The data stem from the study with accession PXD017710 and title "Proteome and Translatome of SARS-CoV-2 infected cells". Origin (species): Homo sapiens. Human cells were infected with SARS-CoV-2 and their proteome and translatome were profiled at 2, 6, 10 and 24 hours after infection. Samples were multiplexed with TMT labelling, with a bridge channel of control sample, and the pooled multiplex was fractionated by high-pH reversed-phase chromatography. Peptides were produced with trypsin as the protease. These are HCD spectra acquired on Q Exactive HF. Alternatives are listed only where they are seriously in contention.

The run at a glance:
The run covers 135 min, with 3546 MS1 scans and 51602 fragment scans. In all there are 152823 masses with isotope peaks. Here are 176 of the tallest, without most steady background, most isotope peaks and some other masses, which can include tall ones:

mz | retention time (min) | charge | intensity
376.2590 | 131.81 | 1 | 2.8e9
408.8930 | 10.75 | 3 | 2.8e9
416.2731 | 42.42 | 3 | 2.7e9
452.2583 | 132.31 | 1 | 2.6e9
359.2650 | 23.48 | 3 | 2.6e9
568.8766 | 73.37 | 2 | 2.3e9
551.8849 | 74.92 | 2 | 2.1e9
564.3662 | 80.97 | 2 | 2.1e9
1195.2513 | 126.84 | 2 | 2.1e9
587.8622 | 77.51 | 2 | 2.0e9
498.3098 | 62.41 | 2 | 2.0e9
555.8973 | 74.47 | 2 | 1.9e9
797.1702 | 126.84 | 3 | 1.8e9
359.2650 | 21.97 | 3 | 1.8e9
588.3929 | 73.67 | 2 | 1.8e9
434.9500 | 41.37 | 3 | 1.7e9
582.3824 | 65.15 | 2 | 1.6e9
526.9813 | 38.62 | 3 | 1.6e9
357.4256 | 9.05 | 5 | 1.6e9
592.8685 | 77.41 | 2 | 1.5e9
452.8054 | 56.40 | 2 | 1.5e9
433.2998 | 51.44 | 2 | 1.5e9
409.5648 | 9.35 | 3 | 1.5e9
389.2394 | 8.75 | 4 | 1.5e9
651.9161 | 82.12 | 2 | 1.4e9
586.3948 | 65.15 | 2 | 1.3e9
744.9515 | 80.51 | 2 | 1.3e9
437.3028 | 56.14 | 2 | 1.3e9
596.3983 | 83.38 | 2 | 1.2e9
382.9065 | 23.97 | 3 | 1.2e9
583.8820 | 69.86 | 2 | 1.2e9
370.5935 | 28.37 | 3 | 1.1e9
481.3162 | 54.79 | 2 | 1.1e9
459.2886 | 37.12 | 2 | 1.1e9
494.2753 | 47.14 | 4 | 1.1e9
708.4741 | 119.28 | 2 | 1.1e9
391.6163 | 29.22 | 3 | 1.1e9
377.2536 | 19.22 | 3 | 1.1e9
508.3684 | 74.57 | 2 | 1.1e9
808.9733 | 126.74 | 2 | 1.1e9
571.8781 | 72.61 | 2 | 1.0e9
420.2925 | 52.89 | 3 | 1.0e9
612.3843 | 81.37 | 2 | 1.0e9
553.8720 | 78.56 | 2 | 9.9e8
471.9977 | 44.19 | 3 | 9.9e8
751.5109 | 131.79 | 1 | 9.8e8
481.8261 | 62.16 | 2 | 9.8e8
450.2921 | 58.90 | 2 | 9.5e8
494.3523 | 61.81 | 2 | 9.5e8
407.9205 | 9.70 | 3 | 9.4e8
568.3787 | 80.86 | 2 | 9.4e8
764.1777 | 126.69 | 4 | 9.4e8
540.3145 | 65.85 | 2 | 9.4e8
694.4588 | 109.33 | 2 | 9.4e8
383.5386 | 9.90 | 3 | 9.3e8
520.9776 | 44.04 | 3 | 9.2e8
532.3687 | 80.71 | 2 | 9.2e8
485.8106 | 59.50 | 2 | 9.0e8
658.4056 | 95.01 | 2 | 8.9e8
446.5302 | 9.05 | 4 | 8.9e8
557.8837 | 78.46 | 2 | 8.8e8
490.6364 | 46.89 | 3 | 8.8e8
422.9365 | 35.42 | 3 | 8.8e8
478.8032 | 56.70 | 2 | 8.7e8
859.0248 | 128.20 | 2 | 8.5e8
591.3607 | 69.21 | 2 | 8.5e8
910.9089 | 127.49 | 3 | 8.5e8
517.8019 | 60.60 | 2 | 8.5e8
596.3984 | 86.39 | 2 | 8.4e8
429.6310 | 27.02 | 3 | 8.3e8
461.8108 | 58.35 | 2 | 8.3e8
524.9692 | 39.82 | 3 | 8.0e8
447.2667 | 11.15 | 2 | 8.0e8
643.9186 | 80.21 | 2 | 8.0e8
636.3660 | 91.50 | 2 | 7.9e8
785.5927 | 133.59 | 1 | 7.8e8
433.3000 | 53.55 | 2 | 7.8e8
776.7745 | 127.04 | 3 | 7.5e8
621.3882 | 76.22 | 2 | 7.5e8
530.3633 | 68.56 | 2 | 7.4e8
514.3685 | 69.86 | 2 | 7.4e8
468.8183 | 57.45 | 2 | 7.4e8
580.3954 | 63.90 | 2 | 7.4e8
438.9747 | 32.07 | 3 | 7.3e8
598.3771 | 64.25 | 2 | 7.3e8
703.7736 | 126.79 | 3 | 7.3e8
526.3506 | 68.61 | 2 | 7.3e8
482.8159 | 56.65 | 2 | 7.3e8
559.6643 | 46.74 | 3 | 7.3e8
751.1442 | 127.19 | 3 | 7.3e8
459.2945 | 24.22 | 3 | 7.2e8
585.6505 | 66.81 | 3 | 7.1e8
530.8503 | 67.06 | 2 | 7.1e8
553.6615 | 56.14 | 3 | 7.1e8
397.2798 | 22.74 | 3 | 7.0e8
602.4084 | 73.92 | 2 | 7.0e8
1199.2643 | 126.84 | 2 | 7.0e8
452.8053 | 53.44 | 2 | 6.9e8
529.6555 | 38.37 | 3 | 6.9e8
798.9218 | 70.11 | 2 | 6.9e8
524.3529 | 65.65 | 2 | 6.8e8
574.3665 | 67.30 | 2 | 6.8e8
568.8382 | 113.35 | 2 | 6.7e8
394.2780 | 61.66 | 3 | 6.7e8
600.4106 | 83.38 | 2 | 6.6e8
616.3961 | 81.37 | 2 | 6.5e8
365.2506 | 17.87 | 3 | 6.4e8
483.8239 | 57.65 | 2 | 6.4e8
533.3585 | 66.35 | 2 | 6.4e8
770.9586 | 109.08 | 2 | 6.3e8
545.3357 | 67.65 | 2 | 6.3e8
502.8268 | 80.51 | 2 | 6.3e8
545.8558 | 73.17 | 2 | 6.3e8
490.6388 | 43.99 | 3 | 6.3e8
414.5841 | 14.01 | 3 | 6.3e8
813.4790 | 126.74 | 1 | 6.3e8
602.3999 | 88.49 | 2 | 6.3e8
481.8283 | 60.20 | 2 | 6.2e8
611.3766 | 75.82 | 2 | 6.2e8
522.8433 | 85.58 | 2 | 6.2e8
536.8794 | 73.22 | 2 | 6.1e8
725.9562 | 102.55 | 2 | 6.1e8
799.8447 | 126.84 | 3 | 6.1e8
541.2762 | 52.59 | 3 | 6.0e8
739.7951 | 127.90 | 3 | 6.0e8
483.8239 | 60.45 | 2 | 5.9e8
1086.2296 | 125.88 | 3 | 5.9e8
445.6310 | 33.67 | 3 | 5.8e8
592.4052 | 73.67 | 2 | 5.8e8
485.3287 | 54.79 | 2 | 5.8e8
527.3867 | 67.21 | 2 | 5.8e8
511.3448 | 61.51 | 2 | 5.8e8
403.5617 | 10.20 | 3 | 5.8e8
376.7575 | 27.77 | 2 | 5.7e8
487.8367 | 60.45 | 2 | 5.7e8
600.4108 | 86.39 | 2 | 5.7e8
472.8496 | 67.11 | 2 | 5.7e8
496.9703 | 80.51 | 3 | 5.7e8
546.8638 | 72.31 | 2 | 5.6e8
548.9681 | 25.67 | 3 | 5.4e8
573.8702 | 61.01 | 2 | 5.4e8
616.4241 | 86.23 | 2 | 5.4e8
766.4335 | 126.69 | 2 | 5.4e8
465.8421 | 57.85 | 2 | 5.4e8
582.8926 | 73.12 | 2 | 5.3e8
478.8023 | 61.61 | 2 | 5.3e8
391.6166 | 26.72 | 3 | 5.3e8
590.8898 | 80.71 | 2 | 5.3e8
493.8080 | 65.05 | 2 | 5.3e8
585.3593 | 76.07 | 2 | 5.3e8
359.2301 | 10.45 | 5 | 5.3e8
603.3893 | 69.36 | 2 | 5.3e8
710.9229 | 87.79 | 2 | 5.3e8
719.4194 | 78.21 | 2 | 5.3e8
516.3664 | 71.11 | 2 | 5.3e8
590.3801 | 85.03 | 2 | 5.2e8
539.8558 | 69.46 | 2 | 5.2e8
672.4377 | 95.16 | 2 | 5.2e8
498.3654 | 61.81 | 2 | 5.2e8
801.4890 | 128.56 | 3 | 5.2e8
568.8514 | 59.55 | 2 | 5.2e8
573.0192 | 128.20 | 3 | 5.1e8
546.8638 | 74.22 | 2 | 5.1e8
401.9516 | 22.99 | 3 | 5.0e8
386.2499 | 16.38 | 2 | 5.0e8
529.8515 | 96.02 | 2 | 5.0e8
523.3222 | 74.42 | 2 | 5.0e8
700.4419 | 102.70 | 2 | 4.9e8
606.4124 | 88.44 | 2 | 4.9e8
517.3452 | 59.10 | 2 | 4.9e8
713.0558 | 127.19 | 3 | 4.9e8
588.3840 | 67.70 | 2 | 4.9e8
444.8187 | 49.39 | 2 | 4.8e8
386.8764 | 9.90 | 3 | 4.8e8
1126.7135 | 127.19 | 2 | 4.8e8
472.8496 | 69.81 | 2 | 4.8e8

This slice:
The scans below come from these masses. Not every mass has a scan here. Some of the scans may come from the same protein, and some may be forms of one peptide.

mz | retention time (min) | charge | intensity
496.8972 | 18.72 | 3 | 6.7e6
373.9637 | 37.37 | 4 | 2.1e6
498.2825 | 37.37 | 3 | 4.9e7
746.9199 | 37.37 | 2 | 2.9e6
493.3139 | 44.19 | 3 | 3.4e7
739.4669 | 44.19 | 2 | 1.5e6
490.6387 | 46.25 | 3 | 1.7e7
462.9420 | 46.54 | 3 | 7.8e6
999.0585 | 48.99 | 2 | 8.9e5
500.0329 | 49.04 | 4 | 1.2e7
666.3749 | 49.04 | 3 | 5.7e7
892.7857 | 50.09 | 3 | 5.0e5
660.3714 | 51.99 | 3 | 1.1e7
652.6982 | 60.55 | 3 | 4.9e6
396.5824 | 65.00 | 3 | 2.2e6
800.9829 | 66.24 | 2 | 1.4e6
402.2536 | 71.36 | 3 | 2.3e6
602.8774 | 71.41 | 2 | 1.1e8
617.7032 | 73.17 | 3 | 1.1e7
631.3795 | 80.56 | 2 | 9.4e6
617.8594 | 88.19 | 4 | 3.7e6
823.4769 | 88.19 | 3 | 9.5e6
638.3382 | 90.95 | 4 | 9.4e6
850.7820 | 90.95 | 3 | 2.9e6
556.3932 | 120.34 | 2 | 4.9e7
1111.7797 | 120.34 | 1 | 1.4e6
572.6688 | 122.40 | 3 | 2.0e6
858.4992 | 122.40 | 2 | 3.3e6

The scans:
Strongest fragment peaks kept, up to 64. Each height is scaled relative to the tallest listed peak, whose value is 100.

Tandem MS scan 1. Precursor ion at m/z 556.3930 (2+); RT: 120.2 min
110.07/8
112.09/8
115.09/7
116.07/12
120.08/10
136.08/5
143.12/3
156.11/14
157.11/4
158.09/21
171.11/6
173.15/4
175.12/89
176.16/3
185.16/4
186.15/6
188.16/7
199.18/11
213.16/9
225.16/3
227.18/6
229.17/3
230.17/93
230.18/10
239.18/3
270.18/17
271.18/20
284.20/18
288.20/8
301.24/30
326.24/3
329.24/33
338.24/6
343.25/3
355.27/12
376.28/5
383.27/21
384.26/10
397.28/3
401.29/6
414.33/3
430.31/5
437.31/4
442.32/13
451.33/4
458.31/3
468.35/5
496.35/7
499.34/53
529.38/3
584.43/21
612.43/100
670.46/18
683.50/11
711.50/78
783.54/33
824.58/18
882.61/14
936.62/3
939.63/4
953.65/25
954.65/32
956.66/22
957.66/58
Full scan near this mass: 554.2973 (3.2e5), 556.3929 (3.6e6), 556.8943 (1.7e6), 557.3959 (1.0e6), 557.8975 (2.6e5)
Ions assigned:
- 175.12: y1
- 288.20: y2
- 401.29: y3
- 670.46: y6
- 783.54: y7
- 329.24: b1
- 442.32: b2
- 499.34: b3
- 612.43: b4
- 711.50: b5
- 824.58: b6
- 157.11: y1-H2O
- 158.09: y1-NH3
- 271.18: y2-NH3
- 384.26: y3-NH3
- 301.24: a1
- 414.33: a2
- 584.43: a4
- 683.50: a5
- 143.12: int LG-CO
- 171.11: int LG
- 185.16: int LV-CO
- 199.18: int LL-CO
- 213.16: int LV
- 227.18: int LL
- 270.18: int GLV
- 284.20: int LGL
- 326.24: int LVL
- 383.27: int LGLV
- 112.09: imm(R-NH3)
- 230.17: cleaved tag
Match: [TMT6plex]-VLGLVLLR
Confidence: almost certain, 99%
Source protein: Small nuclear ribonucleoprotein-associated proteins B and B' (SNRPB, P14678) (or a close relative)

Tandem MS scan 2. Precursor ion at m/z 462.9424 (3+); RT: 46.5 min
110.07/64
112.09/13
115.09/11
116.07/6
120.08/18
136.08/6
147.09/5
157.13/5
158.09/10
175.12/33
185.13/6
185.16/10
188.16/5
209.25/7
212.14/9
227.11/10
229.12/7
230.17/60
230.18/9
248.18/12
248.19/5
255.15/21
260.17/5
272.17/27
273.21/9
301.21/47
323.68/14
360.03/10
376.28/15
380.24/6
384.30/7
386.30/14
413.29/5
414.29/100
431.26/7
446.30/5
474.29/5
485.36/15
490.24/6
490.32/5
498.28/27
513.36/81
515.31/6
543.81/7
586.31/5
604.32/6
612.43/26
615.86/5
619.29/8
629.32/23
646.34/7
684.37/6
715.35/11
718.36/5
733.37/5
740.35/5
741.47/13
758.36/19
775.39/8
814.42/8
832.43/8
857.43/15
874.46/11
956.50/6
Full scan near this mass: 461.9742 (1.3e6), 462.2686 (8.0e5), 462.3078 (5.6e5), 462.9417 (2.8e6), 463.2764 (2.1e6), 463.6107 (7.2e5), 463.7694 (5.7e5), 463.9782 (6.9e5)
Ions assigned:
- 175.12: y1
- 272.17: y2
- 515.31: y4
- 646.34: y5
- 323.68: y5 2+
- 775.39: y6
- 874.46: y7
- 543.81: y9 2+
- 301.21: b1
- 414.29: b2
- 513.36: b3
- 612.43: b4
- 741.47: b5
- 158.09: y1-NH3
- 255.15: y2-NH3
- 498.28: y4-NH3
- 629.32: y5-NH3
- 758.36: y6-NH3
- 857.43: y7-NH3
- 956.50: y8-NH3
- 273.21: a1
- 386.30: a2
- 485.36: a3
- 229.12: int VE
- 112.09: imm(R-NH3)
- 230.17: cleaved tag
Match: [TMT6plex]-ALVVEMSRPR
Confidence: almost certain, 99%
Source protein: RNA-binding protein 14 (RBM14, Q96PK6)

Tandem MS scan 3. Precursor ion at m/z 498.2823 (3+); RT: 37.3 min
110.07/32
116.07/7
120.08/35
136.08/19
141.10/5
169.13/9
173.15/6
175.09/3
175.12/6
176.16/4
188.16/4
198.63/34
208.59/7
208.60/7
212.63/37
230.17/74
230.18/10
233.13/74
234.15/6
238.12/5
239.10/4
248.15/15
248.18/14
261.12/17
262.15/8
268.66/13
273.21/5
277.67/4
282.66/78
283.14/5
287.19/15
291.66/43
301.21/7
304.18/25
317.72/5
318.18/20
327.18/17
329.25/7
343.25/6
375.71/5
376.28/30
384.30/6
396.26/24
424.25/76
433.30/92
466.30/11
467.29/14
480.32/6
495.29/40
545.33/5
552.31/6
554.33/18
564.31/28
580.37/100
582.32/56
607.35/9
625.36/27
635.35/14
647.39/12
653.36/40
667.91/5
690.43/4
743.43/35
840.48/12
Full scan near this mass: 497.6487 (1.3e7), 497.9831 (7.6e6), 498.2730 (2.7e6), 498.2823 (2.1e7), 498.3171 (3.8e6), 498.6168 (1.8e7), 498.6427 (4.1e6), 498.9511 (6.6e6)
Ions assigned:
- 376.28: y1
- 433.30: y2
- 580.37: y3
- 743.43: y4
- 840.48: y5
- 287.19: b1
- 424.25: b2
- 212.63: b2 2+
- 495.29: b3
- 248.15: b3 2+
- 582.32: b4
- 291.66: b4 2+
- 653.36: b5
- 327.18: b5 2+
- 375.71: b6 2+
- 564.31: b4-H2O
- 282.66: b4-H2O 2+
- 635.35: b5-H2O
- 318.18: b5-H2O 2+
- 396.26: a2
- 467.29: a3
- 554.33: a4
- 625.36: a5
- 233.13: int PY-CO
- 261.12: int PY
- 110.07: imm(H)
- 120.08: imm(F)
- 136.08: imm(Y)
- 230.17: cleaved tag
Match: [TMT6plex]-GHASAPYFGK[TMT6plex]
Confidence: almost certain, 99%
Source protein: NADH dehydrogenase [ubiquinone] 1 alpha subcomplex assembly factor 2 (NDUFAF2, Q8N183)

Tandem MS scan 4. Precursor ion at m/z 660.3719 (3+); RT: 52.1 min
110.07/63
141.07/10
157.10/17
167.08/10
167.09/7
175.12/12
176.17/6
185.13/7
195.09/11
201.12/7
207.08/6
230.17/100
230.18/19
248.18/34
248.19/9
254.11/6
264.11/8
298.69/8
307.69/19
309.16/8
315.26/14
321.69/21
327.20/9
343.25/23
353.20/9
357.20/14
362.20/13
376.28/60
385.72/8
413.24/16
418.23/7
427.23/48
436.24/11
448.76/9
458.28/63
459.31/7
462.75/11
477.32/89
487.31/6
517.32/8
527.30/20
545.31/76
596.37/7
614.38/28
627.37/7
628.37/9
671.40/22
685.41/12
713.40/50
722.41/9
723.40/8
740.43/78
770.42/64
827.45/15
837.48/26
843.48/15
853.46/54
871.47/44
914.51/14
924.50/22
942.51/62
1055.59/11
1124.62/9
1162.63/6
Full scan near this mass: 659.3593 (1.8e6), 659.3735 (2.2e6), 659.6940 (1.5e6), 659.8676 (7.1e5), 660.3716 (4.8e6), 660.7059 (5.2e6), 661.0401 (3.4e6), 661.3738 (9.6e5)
Ions assigned: none made
Match: none found

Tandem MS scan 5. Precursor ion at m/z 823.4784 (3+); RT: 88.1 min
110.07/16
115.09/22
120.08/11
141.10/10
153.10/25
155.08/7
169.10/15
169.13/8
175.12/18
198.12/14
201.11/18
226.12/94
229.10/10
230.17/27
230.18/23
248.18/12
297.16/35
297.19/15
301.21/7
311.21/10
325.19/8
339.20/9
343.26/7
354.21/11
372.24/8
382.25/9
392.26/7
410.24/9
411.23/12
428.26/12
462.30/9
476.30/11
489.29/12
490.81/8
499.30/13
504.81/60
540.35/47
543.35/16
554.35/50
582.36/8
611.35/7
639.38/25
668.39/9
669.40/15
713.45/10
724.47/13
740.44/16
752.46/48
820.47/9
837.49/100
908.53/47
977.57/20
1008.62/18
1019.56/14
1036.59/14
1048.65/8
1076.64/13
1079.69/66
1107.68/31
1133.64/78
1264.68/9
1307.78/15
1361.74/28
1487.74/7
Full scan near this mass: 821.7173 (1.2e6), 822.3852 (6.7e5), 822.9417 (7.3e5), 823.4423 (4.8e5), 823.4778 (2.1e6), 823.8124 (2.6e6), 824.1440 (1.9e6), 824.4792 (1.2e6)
Ions assigned:
- 175.12: y1
- 428.26: y4
- 499.30: y5
- 669.40: y7
- 740.44: y8
- 837.49: y9
- 908.53: y10
- 1036.59: y11
- 1133.64: y12
- 1264.68: y13
- 1361.74: y14
- 301.21: b1
- 372.24: b2
- 392.26: b6 2+
- 476.30: b8 2+
- 1008.62: b9
- 504.81: b9 2+
- 1107.68: b10
- 554.35: b10 2+
- 668.39: b12 2+
- 354.21: y3-NH3
- 411.23: y4-NH3
- 820.47: y9-NH3
- 1019.56: y11-NH3
- 1079.69: a10
- 141.10: int PA-CO
- 155.08: int GP
- 169.10: int PA
- 198.12: int PQ-CO
- 201.11: int PM-CO
- 226.12: int PQ
- 229.10: int PM
- 297.16: int PQA
- 325.19: int PAGV
- 339.20: int GIPA
- 410.24: int PAGLA
- 230.17: cleaved tag
Match: [TMT6plex]-AAGR[Dimethyl]GIPAGVPMPQAPAGLAGPVR
Confidence: highly likely, 85%
Other candidates: something unlisted (less likely, 15%)
Source protein: Small nuclear ribonucleoprotein-associated proteins B and B' (SNRPB, P14678)

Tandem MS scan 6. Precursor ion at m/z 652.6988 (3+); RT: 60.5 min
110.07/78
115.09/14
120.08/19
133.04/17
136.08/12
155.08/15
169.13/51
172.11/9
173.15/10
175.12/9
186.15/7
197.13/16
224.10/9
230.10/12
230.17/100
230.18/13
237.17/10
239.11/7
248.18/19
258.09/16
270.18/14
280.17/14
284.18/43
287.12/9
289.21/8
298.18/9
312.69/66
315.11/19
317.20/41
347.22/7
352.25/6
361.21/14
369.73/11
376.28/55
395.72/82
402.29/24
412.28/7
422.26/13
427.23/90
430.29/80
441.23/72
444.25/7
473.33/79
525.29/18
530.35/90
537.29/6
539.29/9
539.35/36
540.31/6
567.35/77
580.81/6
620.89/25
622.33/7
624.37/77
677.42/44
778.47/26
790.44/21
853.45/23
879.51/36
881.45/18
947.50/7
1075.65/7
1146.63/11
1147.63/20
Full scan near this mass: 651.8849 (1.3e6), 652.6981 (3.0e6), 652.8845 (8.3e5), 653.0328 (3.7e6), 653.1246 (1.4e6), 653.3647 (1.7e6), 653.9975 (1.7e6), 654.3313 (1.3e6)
Ions assigned:
- 376.28: y1
- 473.33: y2
- 237.17: y2 2+
- 530.35: y3
- 677.42: y4
- 778.47: y5
- 879.51: y6
- 317.20: b1
- 430.29: b2
- 567.35: b3
- 284.18: b3 2+
- 624.37: b4
- 312.69: b4 2+
- 361.21: b5 2+
- 881.45: b6
- 441.23: b6 2+
- 539.29: b8 2+
- 412.28: b2-H2O
- 580.81: b9-H2O 2+
- 289.21: a1
- 402.29: a2
- 539.35: a3
- 853.45: a6
- 155.08: int GP
- 169.13: int PV-CO
- 197.13: int PV
- 230.10: int PC[Carbamidomethyl]-CO
- 258.09: int PC[Carbamidomethyl]
- 280.17: int PVT-H2O
- 298.18: int PVT
- 315.11: int GPC[Carbamidomethyl]
- 110.07: imm(H)
- 120.08: imm(F)
- 133.04: imm(C(cam))
- 230.17: cleaved tag
Match: [TMT6plex]-SLHGPC[Carbamidomethyl]PVTTFGPK[TMT6plex]
Confidence: almost certain, 99%
Source protein: NAD kinase (NADK, O95544)

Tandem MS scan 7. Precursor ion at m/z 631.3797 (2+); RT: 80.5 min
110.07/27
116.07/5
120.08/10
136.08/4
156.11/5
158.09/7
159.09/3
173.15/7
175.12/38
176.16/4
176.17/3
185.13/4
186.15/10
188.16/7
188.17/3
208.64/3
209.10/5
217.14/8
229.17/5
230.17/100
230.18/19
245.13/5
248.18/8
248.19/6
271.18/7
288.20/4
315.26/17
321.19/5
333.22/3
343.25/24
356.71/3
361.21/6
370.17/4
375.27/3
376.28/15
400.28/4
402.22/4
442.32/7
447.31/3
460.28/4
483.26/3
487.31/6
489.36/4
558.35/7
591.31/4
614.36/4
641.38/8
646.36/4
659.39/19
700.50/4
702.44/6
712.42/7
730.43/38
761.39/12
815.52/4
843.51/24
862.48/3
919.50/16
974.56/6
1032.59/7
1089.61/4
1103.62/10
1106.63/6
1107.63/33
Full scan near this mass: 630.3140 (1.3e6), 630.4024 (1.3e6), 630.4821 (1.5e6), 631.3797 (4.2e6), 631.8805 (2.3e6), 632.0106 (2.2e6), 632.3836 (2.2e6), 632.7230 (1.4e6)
Ions assigned:
- 175.12: y1
- 288.20: y2
- 862.48: y8
- 919.50: y9
- 343.25: b1
- 400.28: b2
- 487.31: b3
- 558.35: b4
- 659.39: b5
- 730.43: b6
- 843.51: b7
- 974.56: b8
- 158.09: y1-NH3
- 271.18: y2-NH3
- 402.22: y3-NH3
- 641.38: b5-H2O
- 712.42: b6-H2O
- 315.26: a1
- 702.44: a6
- 815.52: a7
- 230.17: cleaved tag
Match: [TMT6plex]-LGSATALMIR
Confidence: almost certain, 99%
Source protein: Small ribosomal subunit protein uS2m (MRPS2, Q9Y399)

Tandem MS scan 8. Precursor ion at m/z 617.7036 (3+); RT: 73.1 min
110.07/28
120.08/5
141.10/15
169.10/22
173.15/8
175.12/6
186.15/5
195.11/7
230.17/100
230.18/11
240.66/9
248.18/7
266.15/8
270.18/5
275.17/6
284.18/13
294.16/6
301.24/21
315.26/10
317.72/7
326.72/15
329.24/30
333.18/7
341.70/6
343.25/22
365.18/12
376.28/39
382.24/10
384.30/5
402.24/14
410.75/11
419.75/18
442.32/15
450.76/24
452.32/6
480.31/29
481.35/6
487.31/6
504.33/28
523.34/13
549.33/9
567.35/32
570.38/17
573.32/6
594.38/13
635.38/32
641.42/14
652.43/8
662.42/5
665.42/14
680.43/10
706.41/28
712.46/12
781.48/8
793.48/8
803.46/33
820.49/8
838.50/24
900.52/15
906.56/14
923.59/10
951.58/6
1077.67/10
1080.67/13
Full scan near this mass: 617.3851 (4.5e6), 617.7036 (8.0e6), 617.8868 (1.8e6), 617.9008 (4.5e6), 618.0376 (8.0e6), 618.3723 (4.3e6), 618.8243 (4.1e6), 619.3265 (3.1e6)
Ions assigned:
- 376.28: y1
- 504.33: y2
- 635.38: y3
- 706.41: y4
- 803.46: y5
- 402.24: y5 2+
- 900.52: y6
- 450.76: y6 2+
- 343.25: b1
- 480.31: b2
- 240.66: b2 2+
- 567.35: b3
- 284.18: b3 2+
- 680.43: b4
- 781.48: b5
- 838.50: b6
- 419.75: b6 2+
- 951.58: b7
- 487.31: y2-NH3
- 549.33: b3-H2O
- 275.17: b3-H2O 2+
- 662.42: b4-H2O
- 382.24: b5-H2O 2+
- 820.49: b6-H2O
- 410.75: b6-H2O 2+
- 315.26: a1
- 452.32: a2
- 652.43: a4
- 923.59: a7
- 141.10: int PA-CO
- 169.10: int PA
- 195.11: int PP
- 266.15: int PPA
- 110.07: imm(H)
- 230.17: cleaved tag
Match: [TMT6plex]-IHSITGLPPAMQK[TMT6plex]
Confidence: almost certain, 99%
Source protein: Ubiquitin domain-containing protein UBFD1 (UBFD1, O14562)

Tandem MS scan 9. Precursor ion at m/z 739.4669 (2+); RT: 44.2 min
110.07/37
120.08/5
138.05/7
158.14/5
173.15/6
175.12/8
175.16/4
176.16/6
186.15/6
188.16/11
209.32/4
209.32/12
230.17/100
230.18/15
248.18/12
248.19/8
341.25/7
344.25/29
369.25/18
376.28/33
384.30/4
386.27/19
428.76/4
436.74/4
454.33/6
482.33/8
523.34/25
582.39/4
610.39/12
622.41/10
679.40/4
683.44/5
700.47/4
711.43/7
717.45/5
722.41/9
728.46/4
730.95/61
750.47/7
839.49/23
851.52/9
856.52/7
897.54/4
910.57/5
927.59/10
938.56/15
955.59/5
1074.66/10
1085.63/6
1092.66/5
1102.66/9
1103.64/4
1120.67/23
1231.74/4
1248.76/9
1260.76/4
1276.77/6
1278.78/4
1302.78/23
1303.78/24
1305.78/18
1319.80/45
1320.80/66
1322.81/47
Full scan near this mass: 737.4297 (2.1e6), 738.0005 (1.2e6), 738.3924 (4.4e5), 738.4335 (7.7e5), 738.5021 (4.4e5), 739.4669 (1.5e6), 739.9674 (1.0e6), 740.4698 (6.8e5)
Ions assigned:
- 376.28: y1
- 523.34: y2
- 622.41: y3
- 750.47: y4
- 851.52: y5
- 1092.66: y7
- 386.27: b1
- 728.46: b4
- 856.52: b5
- 428.76: b5 2+
- 955.59: b6
- 1102.66: b7
- 482.33: b2-NH3
- 610.39: b3-NH3
- 711.43: b4-NH3
- 839.49: b5-NH3
- 938.56: b6-NH3
- 1085.63: b7-NH3
- 700.47: a4
- 927.59: a6
- 1074.66: a7
- 730.95: p-NH3 2+
- 120.08: imm(F)
- 230.17: cleaved tag
Match: [TMT6plex]-RLQTQVFK[TMT6plex]
Confidence: almost certain, 99%
Source protein: Small ribosomal subunit protein uS4 (RPS9, P46781)

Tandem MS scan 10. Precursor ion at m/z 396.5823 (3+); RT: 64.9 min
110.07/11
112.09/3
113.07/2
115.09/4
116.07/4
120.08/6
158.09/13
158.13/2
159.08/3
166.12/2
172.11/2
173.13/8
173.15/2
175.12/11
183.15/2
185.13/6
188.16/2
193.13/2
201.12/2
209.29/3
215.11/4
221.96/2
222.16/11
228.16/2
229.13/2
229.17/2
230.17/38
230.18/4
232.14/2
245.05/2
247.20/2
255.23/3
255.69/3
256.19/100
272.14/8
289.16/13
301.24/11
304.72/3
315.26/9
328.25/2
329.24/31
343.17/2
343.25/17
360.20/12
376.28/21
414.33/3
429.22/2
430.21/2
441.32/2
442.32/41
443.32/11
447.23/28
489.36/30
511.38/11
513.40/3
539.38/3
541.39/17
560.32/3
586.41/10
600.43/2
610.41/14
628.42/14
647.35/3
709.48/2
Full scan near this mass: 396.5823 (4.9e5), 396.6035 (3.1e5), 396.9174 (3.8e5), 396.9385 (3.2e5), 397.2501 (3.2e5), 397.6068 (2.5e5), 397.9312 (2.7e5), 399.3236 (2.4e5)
Ions assigned:
- 175.12: y1
- 232.14: y2
- 289.16: y3
- 360.20: y4
- 447.23: y5
- 560.32: y6
- 647.35: y7
- 329.24: b1
- 442.32: b2
- 541.39: b3
- 628.42: b4
- 158.09: y1-NH3
- 215.11: y2-NH3
- 272.14: y3-NH3
- 343.17: y4-NH3
- 429.22: y5-H2O
- 430.21: y5-NH3
- 610.41: b4-H2O
- 301.24: a1
- 414.33: a2
- 513.40: a3
- 600.43: a4
- 159.08: int SA
- 173.13: int SL-CO
- 201.12: int SL
- 112.09: imm(R-NH3)
- 230.17: cleaved tag
Match: [TMT6plex]-VLVSLSAGGR
Confidence: almost certain, 99%
Source protein: Annexin A4 (ANXA4, P09525)

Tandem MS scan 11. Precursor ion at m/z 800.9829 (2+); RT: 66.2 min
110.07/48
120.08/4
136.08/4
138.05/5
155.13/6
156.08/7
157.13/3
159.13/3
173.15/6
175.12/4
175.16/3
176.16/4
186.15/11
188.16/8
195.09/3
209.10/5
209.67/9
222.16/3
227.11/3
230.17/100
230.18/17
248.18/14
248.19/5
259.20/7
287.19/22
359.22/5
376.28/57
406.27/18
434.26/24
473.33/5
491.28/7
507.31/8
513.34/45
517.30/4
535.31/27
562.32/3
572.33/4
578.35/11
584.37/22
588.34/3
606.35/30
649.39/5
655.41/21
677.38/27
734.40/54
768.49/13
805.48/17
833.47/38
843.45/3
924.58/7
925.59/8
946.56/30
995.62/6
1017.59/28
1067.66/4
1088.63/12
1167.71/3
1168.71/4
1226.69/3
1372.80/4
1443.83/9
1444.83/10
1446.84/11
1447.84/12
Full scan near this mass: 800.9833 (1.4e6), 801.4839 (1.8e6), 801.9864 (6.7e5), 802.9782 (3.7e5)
Ions assigned:
- 376.28: y1
- 513.34: y2
- 584.37: y3
- 655.41: y4
- 768.49: y5
- 924.58: y7
- 995.62: y8
- 1167.71: y10
- 287.19: b1
- 434.26: b2
- 535.31: b3
- 606.35: b4
- 677.38: b5
- 734.40: b6
- 833.47: b7
- 946.56: b8
- 1017.59: b9
- 1088.63: b10
- 517.30: b3-H2O
- 588.34: b4-H2O
- 259.20: a1
- 406.27: a2
- 507.31: a3
- 578.35: a4
- 649.39: a5
- 805.48: a7
- 209.10: int AH
- 110.07: imm(H)
- 120.08: imm(F)
- 230.17: cleaved tag
- 925.59: y7 isotope
- 1168.71: y10 isotope
Match: [TMT6plex]-GFTAAGVLAAHK[TMT6plex]
Confidence: almost certain, 99%
Source protein: Pyrroline-5-carboxylate reductase 1, mitochondrial (PYCR1, P32322)

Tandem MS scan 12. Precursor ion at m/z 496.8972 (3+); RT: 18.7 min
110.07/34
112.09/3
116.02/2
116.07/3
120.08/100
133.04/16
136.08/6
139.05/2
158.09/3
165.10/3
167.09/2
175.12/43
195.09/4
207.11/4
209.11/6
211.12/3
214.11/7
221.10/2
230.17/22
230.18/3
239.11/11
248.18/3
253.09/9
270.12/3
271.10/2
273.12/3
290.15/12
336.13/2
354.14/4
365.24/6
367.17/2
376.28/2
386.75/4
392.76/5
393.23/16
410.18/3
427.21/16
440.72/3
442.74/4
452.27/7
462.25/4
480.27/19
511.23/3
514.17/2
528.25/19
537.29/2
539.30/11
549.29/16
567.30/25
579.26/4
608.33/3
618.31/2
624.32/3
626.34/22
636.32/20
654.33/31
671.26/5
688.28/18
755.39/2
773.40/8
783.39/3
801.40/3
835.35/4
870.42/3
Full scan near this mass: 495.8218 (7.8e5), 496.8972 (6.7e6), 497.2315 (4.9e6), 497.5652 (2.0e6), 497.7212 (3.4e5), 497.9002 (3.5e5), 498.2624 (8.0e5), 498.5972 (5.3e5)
Ions assigned:
- 175.12: y1
- 290.15: y2
- 427.21: y3
- 214.11: y3 2+
- 528.25: y4
- 688.28: y5
- 835.35: y6
- 393.23: b1
- 480.27: b2
- 567.30: b3
- 654.33: b4
- 801.40: b5
- 158.09: y1-NH3
- 273.12: y2-NH3
- 410.18: y3-NH3
- 511.23: y4-NH3
- 671.26: y5-NH3
- 336.13: y5-NH3 2+
- 462.25: b2-H2O
- 549.29: b3-H2O
- 636.32: b4-H2O
- 783.39: b5-H2O
- 365.24: a1
- 452.27: a2
- 539.30: a3
- 626.34: a4
- 773.40: a5
- 211.12: int TH-CO
- 221.10: int TH-H2O
- 239.11: int TH
- 253.09: int HD
- 354.14: int THD
- 514.17: int C[Carbamidomethyl]THD
- 110.07: imm(H)
- 112.09: imm(R-NH3)
- 120.08: imm(F)
- 133.04: imm(C(cam))
- 136.08: imm(Y)
- 230.17: cleaved tag
Match: [TMT6plex]-YSSSFC[Carbamidomethyl]THDR
Confidence: almost certain, 99%
Source protein: Thymidine kinase, cytosolic (TK1, P04183)

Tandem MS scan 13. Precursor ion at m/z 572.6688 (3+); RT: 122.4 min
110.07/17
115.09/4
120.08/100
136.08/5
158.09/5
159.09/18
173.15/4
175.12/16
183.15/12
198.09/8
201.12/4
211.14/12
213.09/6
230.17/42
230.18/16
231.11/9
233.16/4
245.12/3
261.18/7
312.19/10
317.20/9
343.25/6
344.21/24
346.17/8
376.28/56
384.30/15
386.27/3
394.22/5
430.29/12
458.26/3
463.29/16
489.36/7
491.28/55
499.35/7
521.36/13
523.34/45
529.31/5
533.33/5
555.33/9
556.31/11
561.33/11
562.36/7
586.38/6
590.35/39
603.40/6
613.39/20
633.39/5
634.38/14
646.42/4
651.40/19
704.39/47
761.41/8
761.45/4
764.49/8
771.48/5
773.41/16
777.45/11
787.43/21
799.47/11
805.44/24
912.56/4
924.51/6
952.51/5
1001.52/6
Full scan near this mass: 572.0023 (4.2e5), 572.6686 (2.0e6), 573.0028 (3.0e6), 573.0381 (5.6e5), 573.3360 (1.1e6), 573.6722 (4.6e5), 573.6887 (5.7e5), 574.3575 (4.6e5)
Ions assigned:
- 376.28: y1
- 523.34: y2
- 651.40: y3
- 764.49: y4
- 344.21: b1
- 491.28: b2
- 590.35: b3
- 704.39: b4
- 805.44: b5
- 952.51: b6
- 633.39: y3-H2O
- 634.38: y3-NH3
- 787.43: b5-H2O
- 463.29: a2
- 562.36: a3
- 777.45: a5
- 924.51: a6
- 120.08: imm(F)
- 230.17: cleaved tag
Match: [TMT6plex]-NFVNTFIQFK[TMT6plex]
Confidence: almost certain, 99%
Source protein: Testis-specific chromodomain protein Y 1 (CDY1, Q9Y6F8) (or a close relative)

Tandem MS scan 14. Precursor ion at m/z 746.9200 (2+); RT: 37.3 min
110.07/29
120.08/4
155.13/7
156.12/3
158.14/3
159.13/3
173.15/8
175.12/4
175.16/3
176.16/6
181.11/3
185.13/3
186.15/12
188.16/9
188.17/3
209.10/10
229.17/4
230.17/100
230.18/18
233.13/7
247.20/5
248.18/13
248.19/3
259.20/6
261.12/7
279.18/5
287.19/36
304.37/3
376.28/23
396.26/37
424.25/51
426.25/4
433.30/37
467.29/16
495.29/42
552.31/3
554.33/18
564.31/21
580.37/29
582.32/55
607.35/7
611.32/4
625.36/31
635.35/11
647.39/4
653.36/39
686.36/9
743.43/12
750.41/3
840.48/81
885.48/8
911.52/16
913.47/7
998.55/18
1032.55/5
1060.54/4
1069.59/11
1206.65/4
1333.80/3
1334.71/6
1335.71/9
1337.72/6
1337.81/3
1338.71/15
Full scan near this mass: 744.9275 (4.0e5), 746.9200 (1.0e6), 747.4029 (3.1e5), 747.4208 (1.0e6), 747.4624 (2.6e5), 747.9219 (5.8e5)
The same neutral mass as scan 3, in a different charge state and at about the same time. Recurring here: scan 3's b3, b4, b5, y1, y2, y3, y4 and y5.
Ions assigned:
- 376.28: y1
- 433.30: y2
- 580.37: y3
- 743.43: y4
- 840.48: y5
- 911.52: y6
- 998.55: y7
- 1069.59: y8
- 1206.65: y9
- 287.19: b1
- 424.25: b2
- 495.29: b3
- 582.32: b4
- 653.36: b5
- 750.41: b6
- 913.47: b7
- 1060.54: b8
- 564.31: b4-H2O
- 635.35: b5-H2O
- 259.20: a1
- 396.26: a2
- 467.29: a3
- 554.33: a4
- 625.36: a5
- 885.48: a7
- 1032.55: a8
- 181.11: int HA-CO
- 209.10: int HA
- 233.13: int PY-CO
- 261.12: int PY
- 110.07: imm(H)
- 120.08: imm(F)
- 230.17: cleaved tag
Match: [TMT6plex]-GHASAPYFGK[TMT6plex]
Confidence: almost certain, 99%
Source protein: NADH dehydrogenase [ubiquinone] 1 alpha subcomplex assembly factor 2 (NDUFAF2, Q8N183)

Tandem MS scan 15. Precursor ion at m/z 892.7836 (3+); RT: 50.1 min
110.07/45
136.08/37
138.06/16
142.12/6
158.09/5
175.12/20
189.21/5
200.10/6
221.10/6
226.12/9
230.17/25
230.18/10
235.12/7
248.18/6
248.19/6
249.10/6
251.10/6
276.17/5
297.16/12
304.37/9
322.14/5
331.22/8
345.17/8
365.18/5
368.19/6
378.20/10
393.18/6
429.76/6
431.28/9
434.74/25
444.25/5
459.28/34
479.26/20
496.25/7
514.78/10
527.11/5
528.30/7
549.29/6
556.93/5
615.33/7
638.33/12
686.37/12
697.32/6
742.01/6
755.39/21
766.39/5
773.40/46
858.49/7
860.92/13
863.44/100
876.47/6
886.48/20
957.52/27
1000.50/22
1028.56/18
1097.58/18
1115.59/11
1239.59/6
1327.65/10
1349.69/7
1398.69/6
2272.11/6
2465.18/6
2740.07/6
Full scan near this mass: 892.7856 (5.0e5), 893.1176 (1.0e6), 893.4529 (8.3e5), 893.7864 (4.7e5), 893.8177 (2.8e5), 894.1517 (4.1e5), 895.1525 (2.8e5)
Ions assigned:
- 175.12: y1
- 496.25: y4
- 638.33: y6
- 766.39: y7
- 863.44: y8
- 1000.50: y9
- 1327.65: y12
- 1398.69: y13
- 331.22: b1
- 459.28: b2
- 528.30: b3
- 615.33: b4
- 686.37: b5
- 773.40: b6
- 886.48: b7
- 957.52: b8
- 1028.56: b9
- 1115.59: b10
- 1349.69: b12
- 158.09: y1-NH3
- 1239.59: y11-NH3
- 755.39: b6-H2O
- 1097.58: b10-H2O
- 431.28: a2
- 858.49: a7
- 200.10: int AQ
- 226.12: int PQ
- 235.12: int HP
- 251.10: int SY
- 297.16: int PQA
- 322.14: int ASY
- 368.19: int PQAA
- 393.18: int AASY
- 110.07: imm(H)
- 136.08: imm(Y)
- 230.17: cleaved tag
Match: [TMT6plex]-TQS[Dehydrated]SASLAASYAAQQHPQAAASYR
Confidence: about even, 60%
Other candidates: [TMT6plex]-TQSS[Dehydrated]ASLAASYAAQQHPQAAASYR (less likely, 20%); [TMT6plex]-TQSSAS[Dehydrated]LAASYAAQQHPQAAASYR (less likely, 10%)
Same sequence; the site is what is uncertain.
Source protein: RNA-binding protein 14 (RBM14, Q96PK6)

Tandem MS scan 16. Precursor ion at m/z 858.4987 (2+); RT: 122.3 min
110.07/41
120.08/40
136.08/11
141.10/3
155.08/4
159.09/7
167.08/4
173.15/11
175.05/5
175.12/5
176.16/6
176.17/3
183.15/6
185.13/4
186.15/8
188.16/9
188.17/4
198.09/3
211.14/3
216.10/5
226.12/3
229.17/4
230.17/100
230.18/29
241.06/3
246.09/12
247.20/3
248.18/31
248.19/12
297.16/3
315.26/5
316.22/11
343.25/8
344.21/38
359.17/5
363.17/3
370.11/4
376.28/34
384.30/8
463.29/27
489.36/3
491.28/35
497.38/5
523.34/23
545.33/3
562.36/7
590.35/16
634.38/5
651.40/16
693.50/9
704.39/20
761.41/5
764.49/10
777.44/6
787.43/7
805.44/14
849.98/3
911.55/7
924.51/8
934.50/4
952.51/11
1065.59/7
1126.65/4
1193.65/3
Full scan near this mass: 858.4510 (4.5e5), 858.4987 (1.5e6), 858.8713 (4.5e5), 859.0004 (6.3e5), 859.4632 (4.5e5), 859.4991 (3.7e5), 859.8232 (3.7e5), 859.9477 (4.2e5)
Same neutral mass as scan 13, in a different charge state and at about the same time. Recurring here: scan 13's b3, b4, b5, b6, y1, y2, y3 and y4.
Ions assigned:
- 376.28: y1
- 523.34: y2
- 651.40: y3
- 764.49: y4
- 911.55: y5
- 1126.65: y7
- 344.21: b1
- 491.28: b2
- 590.35: b3
- 704.39: b4
- 805.44: b5
- 952.51: b6
- 1065.59: b7
- 1193.65: b8
- 634.38: y3-NH3
- 787.43: b5-H2O
- 934.50: b6-H2O
- 316.22: a1
- 463.29: a2
- 562.36: a3
- 777.44: a5
- 924.51: a6
- 849.98: p-NH3 2+
- 198.09: int NT-H2O
- 216.10: int NT
- 363.17: int NTF
- 120.08: imm(F)
- 230.17: cleaved tag
Match: [TMT6plex]-NFVNTFIQFK[TMT6plex]
Confidence: almost certain, 99%
Source protein: Testis-specific chromodomain protein Y 1 (CDY1, Q9Y6F8) (or a close relative)

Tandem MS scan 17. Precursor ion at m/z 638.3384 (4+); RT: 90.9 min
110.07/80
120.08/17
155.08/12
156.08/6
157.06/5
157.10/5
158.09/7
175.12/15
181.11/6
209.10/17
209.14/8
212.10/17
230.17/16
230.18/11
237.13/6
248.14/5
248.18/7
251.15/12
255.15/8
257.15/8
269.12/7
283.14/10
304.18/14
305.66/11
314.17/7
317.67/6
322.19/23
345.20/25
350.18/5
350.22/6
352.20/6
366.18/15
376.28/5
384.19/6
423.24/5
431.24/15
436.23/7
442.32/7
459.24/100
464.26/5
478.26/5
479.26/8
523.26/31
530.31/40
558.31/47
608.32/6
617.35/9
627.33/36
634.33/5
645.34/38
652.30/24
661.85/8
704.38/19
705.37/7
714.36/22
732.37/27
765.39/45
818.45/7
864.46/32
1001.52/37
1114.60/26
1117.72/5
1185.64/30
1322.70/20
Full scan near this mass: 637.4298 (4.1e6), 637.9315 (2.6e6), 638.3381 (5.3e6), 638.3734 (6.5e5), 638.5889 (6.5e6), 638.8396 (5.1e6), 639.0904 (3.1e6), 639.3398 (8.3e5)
Ions assigned:
- 175.12: y1
- 322.19: y2
- 436.23: y4
- 523.26: y5
- 652.30: y6
- 765.39: y7
- 864.46: y8
- 1001.52: y9
- 1114.60: y10
- 1185.64: y11
- 1322.70: y12
- 661.85: y12 2+
- 479.26: y13 3+
- 345.20: b1
- 459.24: b2
- 558.31: b3
- 645.34: b4
- 732.37: b5
- 158.09: y1-NH3
- 304.18: y2-H2O
- 627.33: b4-H2O
- 714.36: b5-H2O
- 431.24: a2
- 530.31: a3
- 617.35: a4
- 704.38: a5
- 155.08: int PG
- 181.11: int HA-CO
- 209.10: int HA
- 209.14: int HV-CO
- 212.10: int PGG
- 237.13: int HV
- 251.15: int IH
- 283.14: int PGGA
- 350.22: int LHV
- 352.20: int TIH
- 384.19: int PGGAT
- 423.24: int ATIH
- 110.07: imm(H)
- 120.08: imm(F)
- 230.17: cleaved tag
Match: [TMT6plex]-DNVSSPGGATIHALHVLESGGFR
Confidence: almost certain, 99%
Source protein: Pyrroline-5-carboxylate reductase 1, mitochondrial (PYCR1, P32322)

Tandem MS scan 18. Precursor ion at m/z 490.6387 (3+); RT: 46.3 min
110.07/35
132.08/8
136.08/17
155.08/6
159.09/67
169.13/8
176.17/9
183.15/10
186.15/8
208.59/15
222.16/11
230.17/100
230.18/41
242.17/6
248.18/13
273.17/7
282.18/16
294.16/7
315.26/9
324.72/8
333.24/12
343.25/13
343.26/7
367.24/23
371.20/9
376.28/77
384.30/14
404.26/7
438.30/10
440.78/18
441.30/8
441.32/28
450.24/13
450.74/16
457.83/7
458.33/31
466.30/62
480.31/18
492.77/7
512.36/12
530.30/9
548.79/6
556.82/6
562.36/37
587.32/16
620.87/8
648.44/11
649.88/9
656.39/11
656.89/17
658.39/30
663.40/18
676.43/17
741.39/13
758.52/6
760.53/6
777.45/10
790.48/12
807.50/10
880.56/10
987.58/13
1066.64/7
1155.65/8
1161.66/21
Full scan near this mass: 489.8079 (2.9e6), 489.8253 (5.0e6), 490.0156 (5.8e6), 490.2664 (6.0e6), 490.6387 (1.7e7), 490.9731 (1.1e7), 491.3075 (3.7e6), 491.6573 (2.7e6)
Ions assigned:
- 376.28: y1
- 562.36: y2
- 663.40: y3
- 777.45: y4
- 987.58: y6
- 242.17: b2 2+
- 807.50: b5
- 404.26: b5 2+
- 273.17: y2-NH3 2+
- 466.30: b2-NH3
- 282.18: b3-NH3 2+
- 676.43: b4-NH3
- 790.48: b5-NH3
- 159.09: imm(W)
- 230.17: cleaved tag
Match: [TMT6plex]-PRPLNTWK[TMT6plex]
Confidence: almost certain, 99%
Source protein: RNA-binding protein 14 (RBM14, Q96PK6)

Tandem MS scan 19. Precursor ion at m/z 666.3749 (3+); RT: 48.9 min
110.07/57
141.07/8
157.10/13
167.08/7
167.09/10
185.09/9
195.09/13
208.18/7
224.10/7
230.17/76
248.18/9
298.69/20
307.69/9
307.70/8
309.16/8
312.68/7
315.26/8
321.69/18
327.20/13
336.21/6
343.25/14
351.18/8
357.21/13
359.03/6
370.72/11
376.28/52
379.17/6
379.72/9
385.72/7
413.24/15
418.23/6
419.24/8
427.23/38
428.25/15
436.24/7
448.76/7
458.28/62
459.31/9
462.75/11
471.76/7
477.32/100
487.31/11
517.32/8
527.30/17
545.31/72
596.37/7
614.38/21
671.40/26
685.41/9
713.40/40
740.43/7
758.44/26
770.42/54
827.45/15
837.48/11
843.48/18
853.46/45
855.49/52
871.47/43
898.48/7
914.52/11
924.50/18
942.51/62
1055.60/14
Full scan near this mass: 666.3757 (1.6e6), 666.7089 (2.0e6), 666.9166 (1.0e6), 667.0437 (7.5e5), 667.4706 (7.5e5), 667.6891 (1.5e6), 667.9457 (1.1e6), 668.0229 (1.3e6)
Ions assigned:
- 376.28: y1
- 477.32: y2
- 614.38: y3
- 307.70: y3 2+
- 671.40: y4
- 336.21: y4 2+
- 758.44: y5
- 379.72: y5 2+
- 855.49: y6
- 428.25: y6 2+
- 471.76: y7 2+
- 343.25: b1
- 458.28: b2
- 545.31: b3
- 713.40: b5
- 770.42: b6
- 871.47: b7
- 942.51: b8
- 1055.60: b9
- 459.31: y2-H2O
- 596.37: y3-H2O
- 298.69: y3-H2O 2+
- 327.20: y4-H2O 2+
- 740.43: y5-H2O
- 370.72: y5-H2O 2+
- 837.48: y6-H2O
- 419.24: y6-H2O 2+
- 462.75: y7-H2O 2+
- 527.30: b3-H2O
- 853.46: b7-H2O
- 924.50: b8-H2O
- 315.26: a1
- 517.32: a3
- 685.41: a5
- 843.48: a7
- 914.52: a8
- 157.10: int SP-CO
- 167.08: int SP-H2O
- 167.09: int GH-CO
- 185.09: int SP
- 195.09: int GH
- 379.17: int PSGH
- 110.07: imm(H)
- 230.17: cleaved tag
Match: [TMT6plex]-LDSPAGTALSPSGHTK[TMT6plex]
Confidence: almost certain, 99%
Source protein: Pyrroline-5-carboxylate reductase 1, mitochondrial (PYCR1, P32322)

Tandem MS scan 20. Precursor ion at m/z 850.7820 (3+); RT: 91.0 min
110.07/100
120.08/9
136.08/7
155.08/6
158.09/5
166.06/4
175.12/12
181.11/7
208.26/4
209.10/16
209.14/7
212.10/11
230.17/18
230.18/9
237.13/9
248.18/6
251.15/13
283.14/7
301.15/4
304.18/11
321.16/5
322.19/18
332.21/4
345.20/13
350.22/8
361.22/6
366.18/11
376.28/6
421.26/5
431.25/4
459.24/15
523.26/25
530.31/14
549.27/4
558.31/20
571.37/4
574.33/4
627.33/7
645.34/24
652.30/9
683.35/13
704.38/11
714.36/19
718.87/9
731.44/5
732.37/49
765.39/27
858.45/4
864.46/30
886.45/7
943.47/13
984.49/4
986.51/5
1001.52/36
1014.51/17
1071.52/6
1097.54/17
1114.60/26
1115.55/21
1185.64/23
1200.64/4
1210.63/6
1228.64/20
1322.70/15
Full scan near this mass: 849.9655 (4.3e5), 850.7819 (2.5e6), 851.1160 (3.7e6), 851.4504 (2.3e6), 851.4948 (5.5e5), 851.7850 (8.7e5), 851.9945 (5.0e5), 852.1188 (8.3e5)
The same neutral mass as scan 17, at another charge and at about the same time. Shared peaks include scan 17's y5, y6, y7, y8, y9, y10, y11 and y12.
Ions assigned:
- 175.12: y1
- 322.19: y2
- 523.26: y5
- 652.30: y6
- 765.39: y7
- 864.46: y8
- 1001.52: y9
- 1114.60: y10
- 1185.64: y11
- 1322.70: y12
- 345.20: b1
- 459.24: b2
- 558.31: b3
- 645.34: b4
- 732.37: b5
- 886.45: b7
- 943.47: b8
- 1014.51: b9
- 1115.55: b10
- 1228.64: b11
- 683.35: b12 2+
- 718.87: b13 2+
- 158.09: y1-NH3
- 304.18: y2-H2O
- 984.49: y9-NH3
- 627.33: b4-H2O
- 714.36: b5-H2O
- 1097.54: b10-H2O
- 1210.63: b11-H2O
- 431.25: a2
- 530.31: a3
- 704.38: a5
- 858.45: a7
- 986.51: a9
- 1200.64: a11
- 155.08: int PG
- 181.11: int HA-CO
- 209.10: int HA
- 209.14: int HV-CO
- 212.10: int PGG
- 237.13: int HV
- 251.15: int IH
- 283.14: int PGGA
- 301.15: int NVS
- 350.22: int LHV
- 421.26: int ALHV
- 110.07: imm(H)
- 120.08: imm(F)
- 230.17: cleaved tag
Match: [TMT6plex]-DNVSSPGGATIHALHVLESGGFR
Confidence: almost certain, 99%
Source protein: Pyrroline-5-carboxylate reductase 1, mitochondrial (PYCR1, P32322)

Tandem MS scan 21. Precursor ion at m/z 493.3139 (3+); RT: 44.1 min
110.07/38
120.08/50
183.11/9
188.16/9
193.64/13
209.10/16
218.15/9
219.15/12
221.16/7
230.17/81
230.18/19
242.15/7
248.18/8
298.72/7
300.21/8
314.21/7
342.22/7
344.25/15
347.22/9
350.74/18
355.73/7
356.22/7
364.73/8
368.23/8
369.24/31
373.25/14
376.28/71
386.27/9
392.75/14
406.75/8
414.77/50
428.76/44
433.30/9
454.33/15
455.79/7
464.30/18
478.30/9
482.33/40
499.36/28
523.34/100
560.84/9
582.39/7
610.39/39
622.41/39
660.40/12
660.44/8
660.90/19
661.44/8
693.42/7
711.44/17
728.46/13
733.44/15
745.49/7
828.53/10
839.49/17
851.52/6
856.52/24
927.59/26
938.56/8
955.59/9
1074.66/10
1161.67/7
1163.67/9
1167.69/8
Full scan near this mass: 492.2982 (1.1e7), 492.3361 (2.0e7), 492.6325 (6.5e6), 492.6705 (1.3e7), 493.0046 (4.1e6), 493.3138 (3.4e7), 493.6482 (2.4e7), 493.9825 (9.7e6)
The same neutral mass as scan 9, in a different charge state and at about the same time. Recurring here: that scan's b4, b5, b5 2+, b6, y1, y2, y3 and y5.
Ions assigned:
- 376.28: y1
- 523.34: y2
- 622.41: y3
- 851.52: y5
- 386.27: b1
- 193.64: b1 2+
- 499.36: b2
- 314.21: b3 2+
- 728.46: b4
- 364.73: b4 2+
- 856.52: b5
- 428.76: b5 2+
- 955.59: b6
- 478.30: b6 2+
- 733.44: y4-NH3
- 482.33: b2-NH3
- 610.39: b3-NH3
- 711.44: b4-NH3
- 355.73: b4-H2O 2+
- 356.22: b4-NH3 2+
- 839.49: b5-NH3
- 938.56: b6-NH3
- 828.53: a5
- 927.59: a6
- 242.15: int LQ
- 120.08: imm(F)
- 230.17: cleaved tag
Match: [TMT6plex]-RLQTQVFK[TMT6plex]
Confidence: almost certain, 99%
Source protein: Small ribosomal subunit protein uS4 (RPS9, P46781)

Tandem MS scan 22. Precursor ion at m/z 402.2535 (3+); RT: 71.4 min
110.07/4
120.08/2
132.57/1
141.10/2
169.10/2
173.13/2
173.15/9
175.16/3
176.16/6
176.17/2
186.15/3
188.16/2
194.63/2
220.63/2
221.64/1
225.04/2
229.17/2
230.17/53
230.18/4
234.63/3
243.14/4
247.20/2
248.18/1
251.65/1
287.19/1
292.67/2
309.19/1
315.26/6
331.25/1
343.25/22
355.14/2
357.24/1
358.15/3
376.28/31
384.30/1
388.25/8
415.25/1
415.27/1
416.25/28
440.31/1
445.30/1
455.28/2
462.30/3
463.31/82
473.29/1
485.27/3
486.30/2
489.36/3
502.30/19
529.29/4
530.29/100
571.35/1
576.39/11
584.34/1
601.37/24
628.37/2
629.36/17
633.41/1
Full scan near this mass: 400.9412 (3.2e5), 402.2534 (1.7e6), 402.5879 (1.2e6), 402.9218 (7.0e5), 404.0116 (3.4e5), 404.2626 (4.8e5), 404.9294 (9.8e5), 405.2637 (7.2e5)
Ions assigned:
- 376.28: y1
- 489.36: y2
- 576.39: y3
- 633.41: y4
- 343.25: b1
- 440.31: b2
- 571.35: b3
- 628.37: b4
- 315.26: a1
- 230.17: cleaved tag
Match: [TMT6plex]-LPMGSIK[TMT6plex] as its M+1 isotope
Confidence: highly likely, 90%
Source protein: Ubiquitin domain-containing protein UBFD1 (UBFD1, O14562)

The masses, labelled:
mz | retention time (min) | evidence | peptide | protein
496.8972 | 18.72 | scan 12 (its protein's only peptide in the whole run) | [TMT6plex]-YSSSFC[Carbamidomethyl]THDR | TK1 (rests on one peptide)
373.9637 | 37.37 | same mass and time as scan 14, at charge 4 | [TMT6plex]-GHASAPYFGK[TMT6plex] | NDUFAF2
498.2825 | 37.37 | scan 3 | [TMT6plex]-GHASAPYFGK[TMT6plex] | NDUFAF2
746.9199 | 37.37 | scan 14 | [TMT6plex]-GHASAPYFGK[TMT6plex] | NDUFAF2
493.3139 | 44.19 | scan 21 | [TMT6plex]-RLQTQVFK[TMT6plex] | RPS9
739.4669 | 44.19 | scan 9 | [TMT6plex]-RLQTQVFK[TMT6plex] | RPS9
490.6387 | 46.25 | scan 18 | [TMT6plex]-PRPLNTWK[TMT6plex] | RBM14
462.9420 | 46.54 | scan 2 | [TMT6plex]-ALVVEMSRPR | RBM14
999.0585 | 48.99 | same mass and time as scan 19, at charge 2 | [TMT6plex]-LDSPAGTALSPSGHTK[TMT6plex] | PYCR1
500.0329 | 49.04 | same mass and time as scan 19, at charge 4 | [TMT6plex]-LDSPAGTALSPSGHTK[TMT6plex] | PYCR1
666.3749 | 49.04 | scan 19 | [TMT6plex]-LDSPAGTALSPSGHTK[TMT6plex] | PYCR1
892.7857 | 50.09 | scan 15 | [TMT6plex]-TQS[Dehydrated]SASLAASYAAQQHPQAAASYR (site uncertain) | RBM14
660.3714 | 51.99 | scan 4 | unknown | -
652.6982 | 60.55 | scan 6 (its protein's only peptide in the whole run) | [TMT6plex]-SLHGPC[Carbamidomethyl]PVTTFGPK[TMT6plex] | NADK (rests on one peptide)
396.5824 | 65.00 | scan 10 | [TMT6plex]-VLVSLSAGGR | ANXA4
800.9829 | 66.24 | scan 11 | [TMT6plex]-GFTAAGVLAAHK[TMT6plex] | PYCR1
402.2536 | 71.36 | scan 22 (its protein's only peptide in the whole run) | [TMT6plex]-LPMGSIK[TMT6plex] as its M+1 isotope | UBFD1 (rests on one peptide)
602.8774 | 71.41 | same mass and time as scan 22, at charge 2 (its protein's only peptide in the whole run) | [TMT6plex]-LPMGSIK[TMT6plex] as its M+1 isotope | UBFD1 (rests on one peptide)
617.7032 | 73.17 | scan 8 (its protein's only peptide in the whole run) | [TMT6plex]-IHSITGLPPAMQK[TMT6plex] | UBFD1 (rests on one peptide)
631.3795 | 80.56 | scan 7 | [TMT6plex]-LGSATALMIR | MRPS2
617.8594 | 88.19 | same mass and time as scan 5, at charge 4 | [TMT6plex]-AAGR[Dimethyl]GIPAGVPMPQAPAGLAGPVR | SNRPB
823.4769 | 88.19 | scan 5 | [TMT6plex]-AAGR[Dimethyl]GIPAGVPMPQAPAGLAGPVR | SNRPB
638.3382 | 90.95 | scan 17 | [TMT6plex]-DNVSSPGGATIHALHVLESGGFR | PYCR1
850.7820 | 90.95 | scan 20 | [TMT6plex]-DNVSSPGGATIHALHVLESGGFR | PYCR1
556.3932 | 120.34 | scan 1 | [TMT6plex]-VLGLVLLR | SNRPB (or a close relative)
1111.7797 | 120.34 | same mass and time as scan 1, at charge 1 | [TMT6plex]-VLGLVLLR | SNRPB (or a close relative)
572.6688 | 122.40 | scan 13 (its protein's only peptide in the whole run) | [TMT6plex]-NFVNTFIQFK[TMT6plex] | CDY1 (or a close relative) (rests on one peptide)
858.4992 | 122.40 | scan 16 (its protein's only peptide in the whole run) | [TMT6plex]-NFVNTFIQFK[TMT6plex] | CDY1 (or a close relative) (rests on one peptide)

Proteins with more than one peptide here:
- Scans 1 and 5: 2 peptides of Small nuclear ribonucleoprotein-associated proteins B and B' (SNRPB, P14678). These scans cover residues 66-73 and 109-132 of its 240 residues. 1 of the peptides could also come from a close relative.
- Scans 2, 15 and 18: 3 peptides of RNA-binding protein 14 (RBM14, Q96PK6). These scans cover residues 65-80 and 518-541 of its 669 residues.
- Scans 8 and 22: 2 peptides of Ubiquitin domain-containing protein UBFD1 (UBFD1, O14562). These scans cover residues 114-126 and 251-257 of its 309 residues.
- Scans 11, 17, 19 and 20: 3 peptides of Pyrroline-5-carboxylate reductase 1, mitochondrial (PYCR1, P32322). These scans cover residues 18-29, 229-251 and 292-307 of its 319 residues.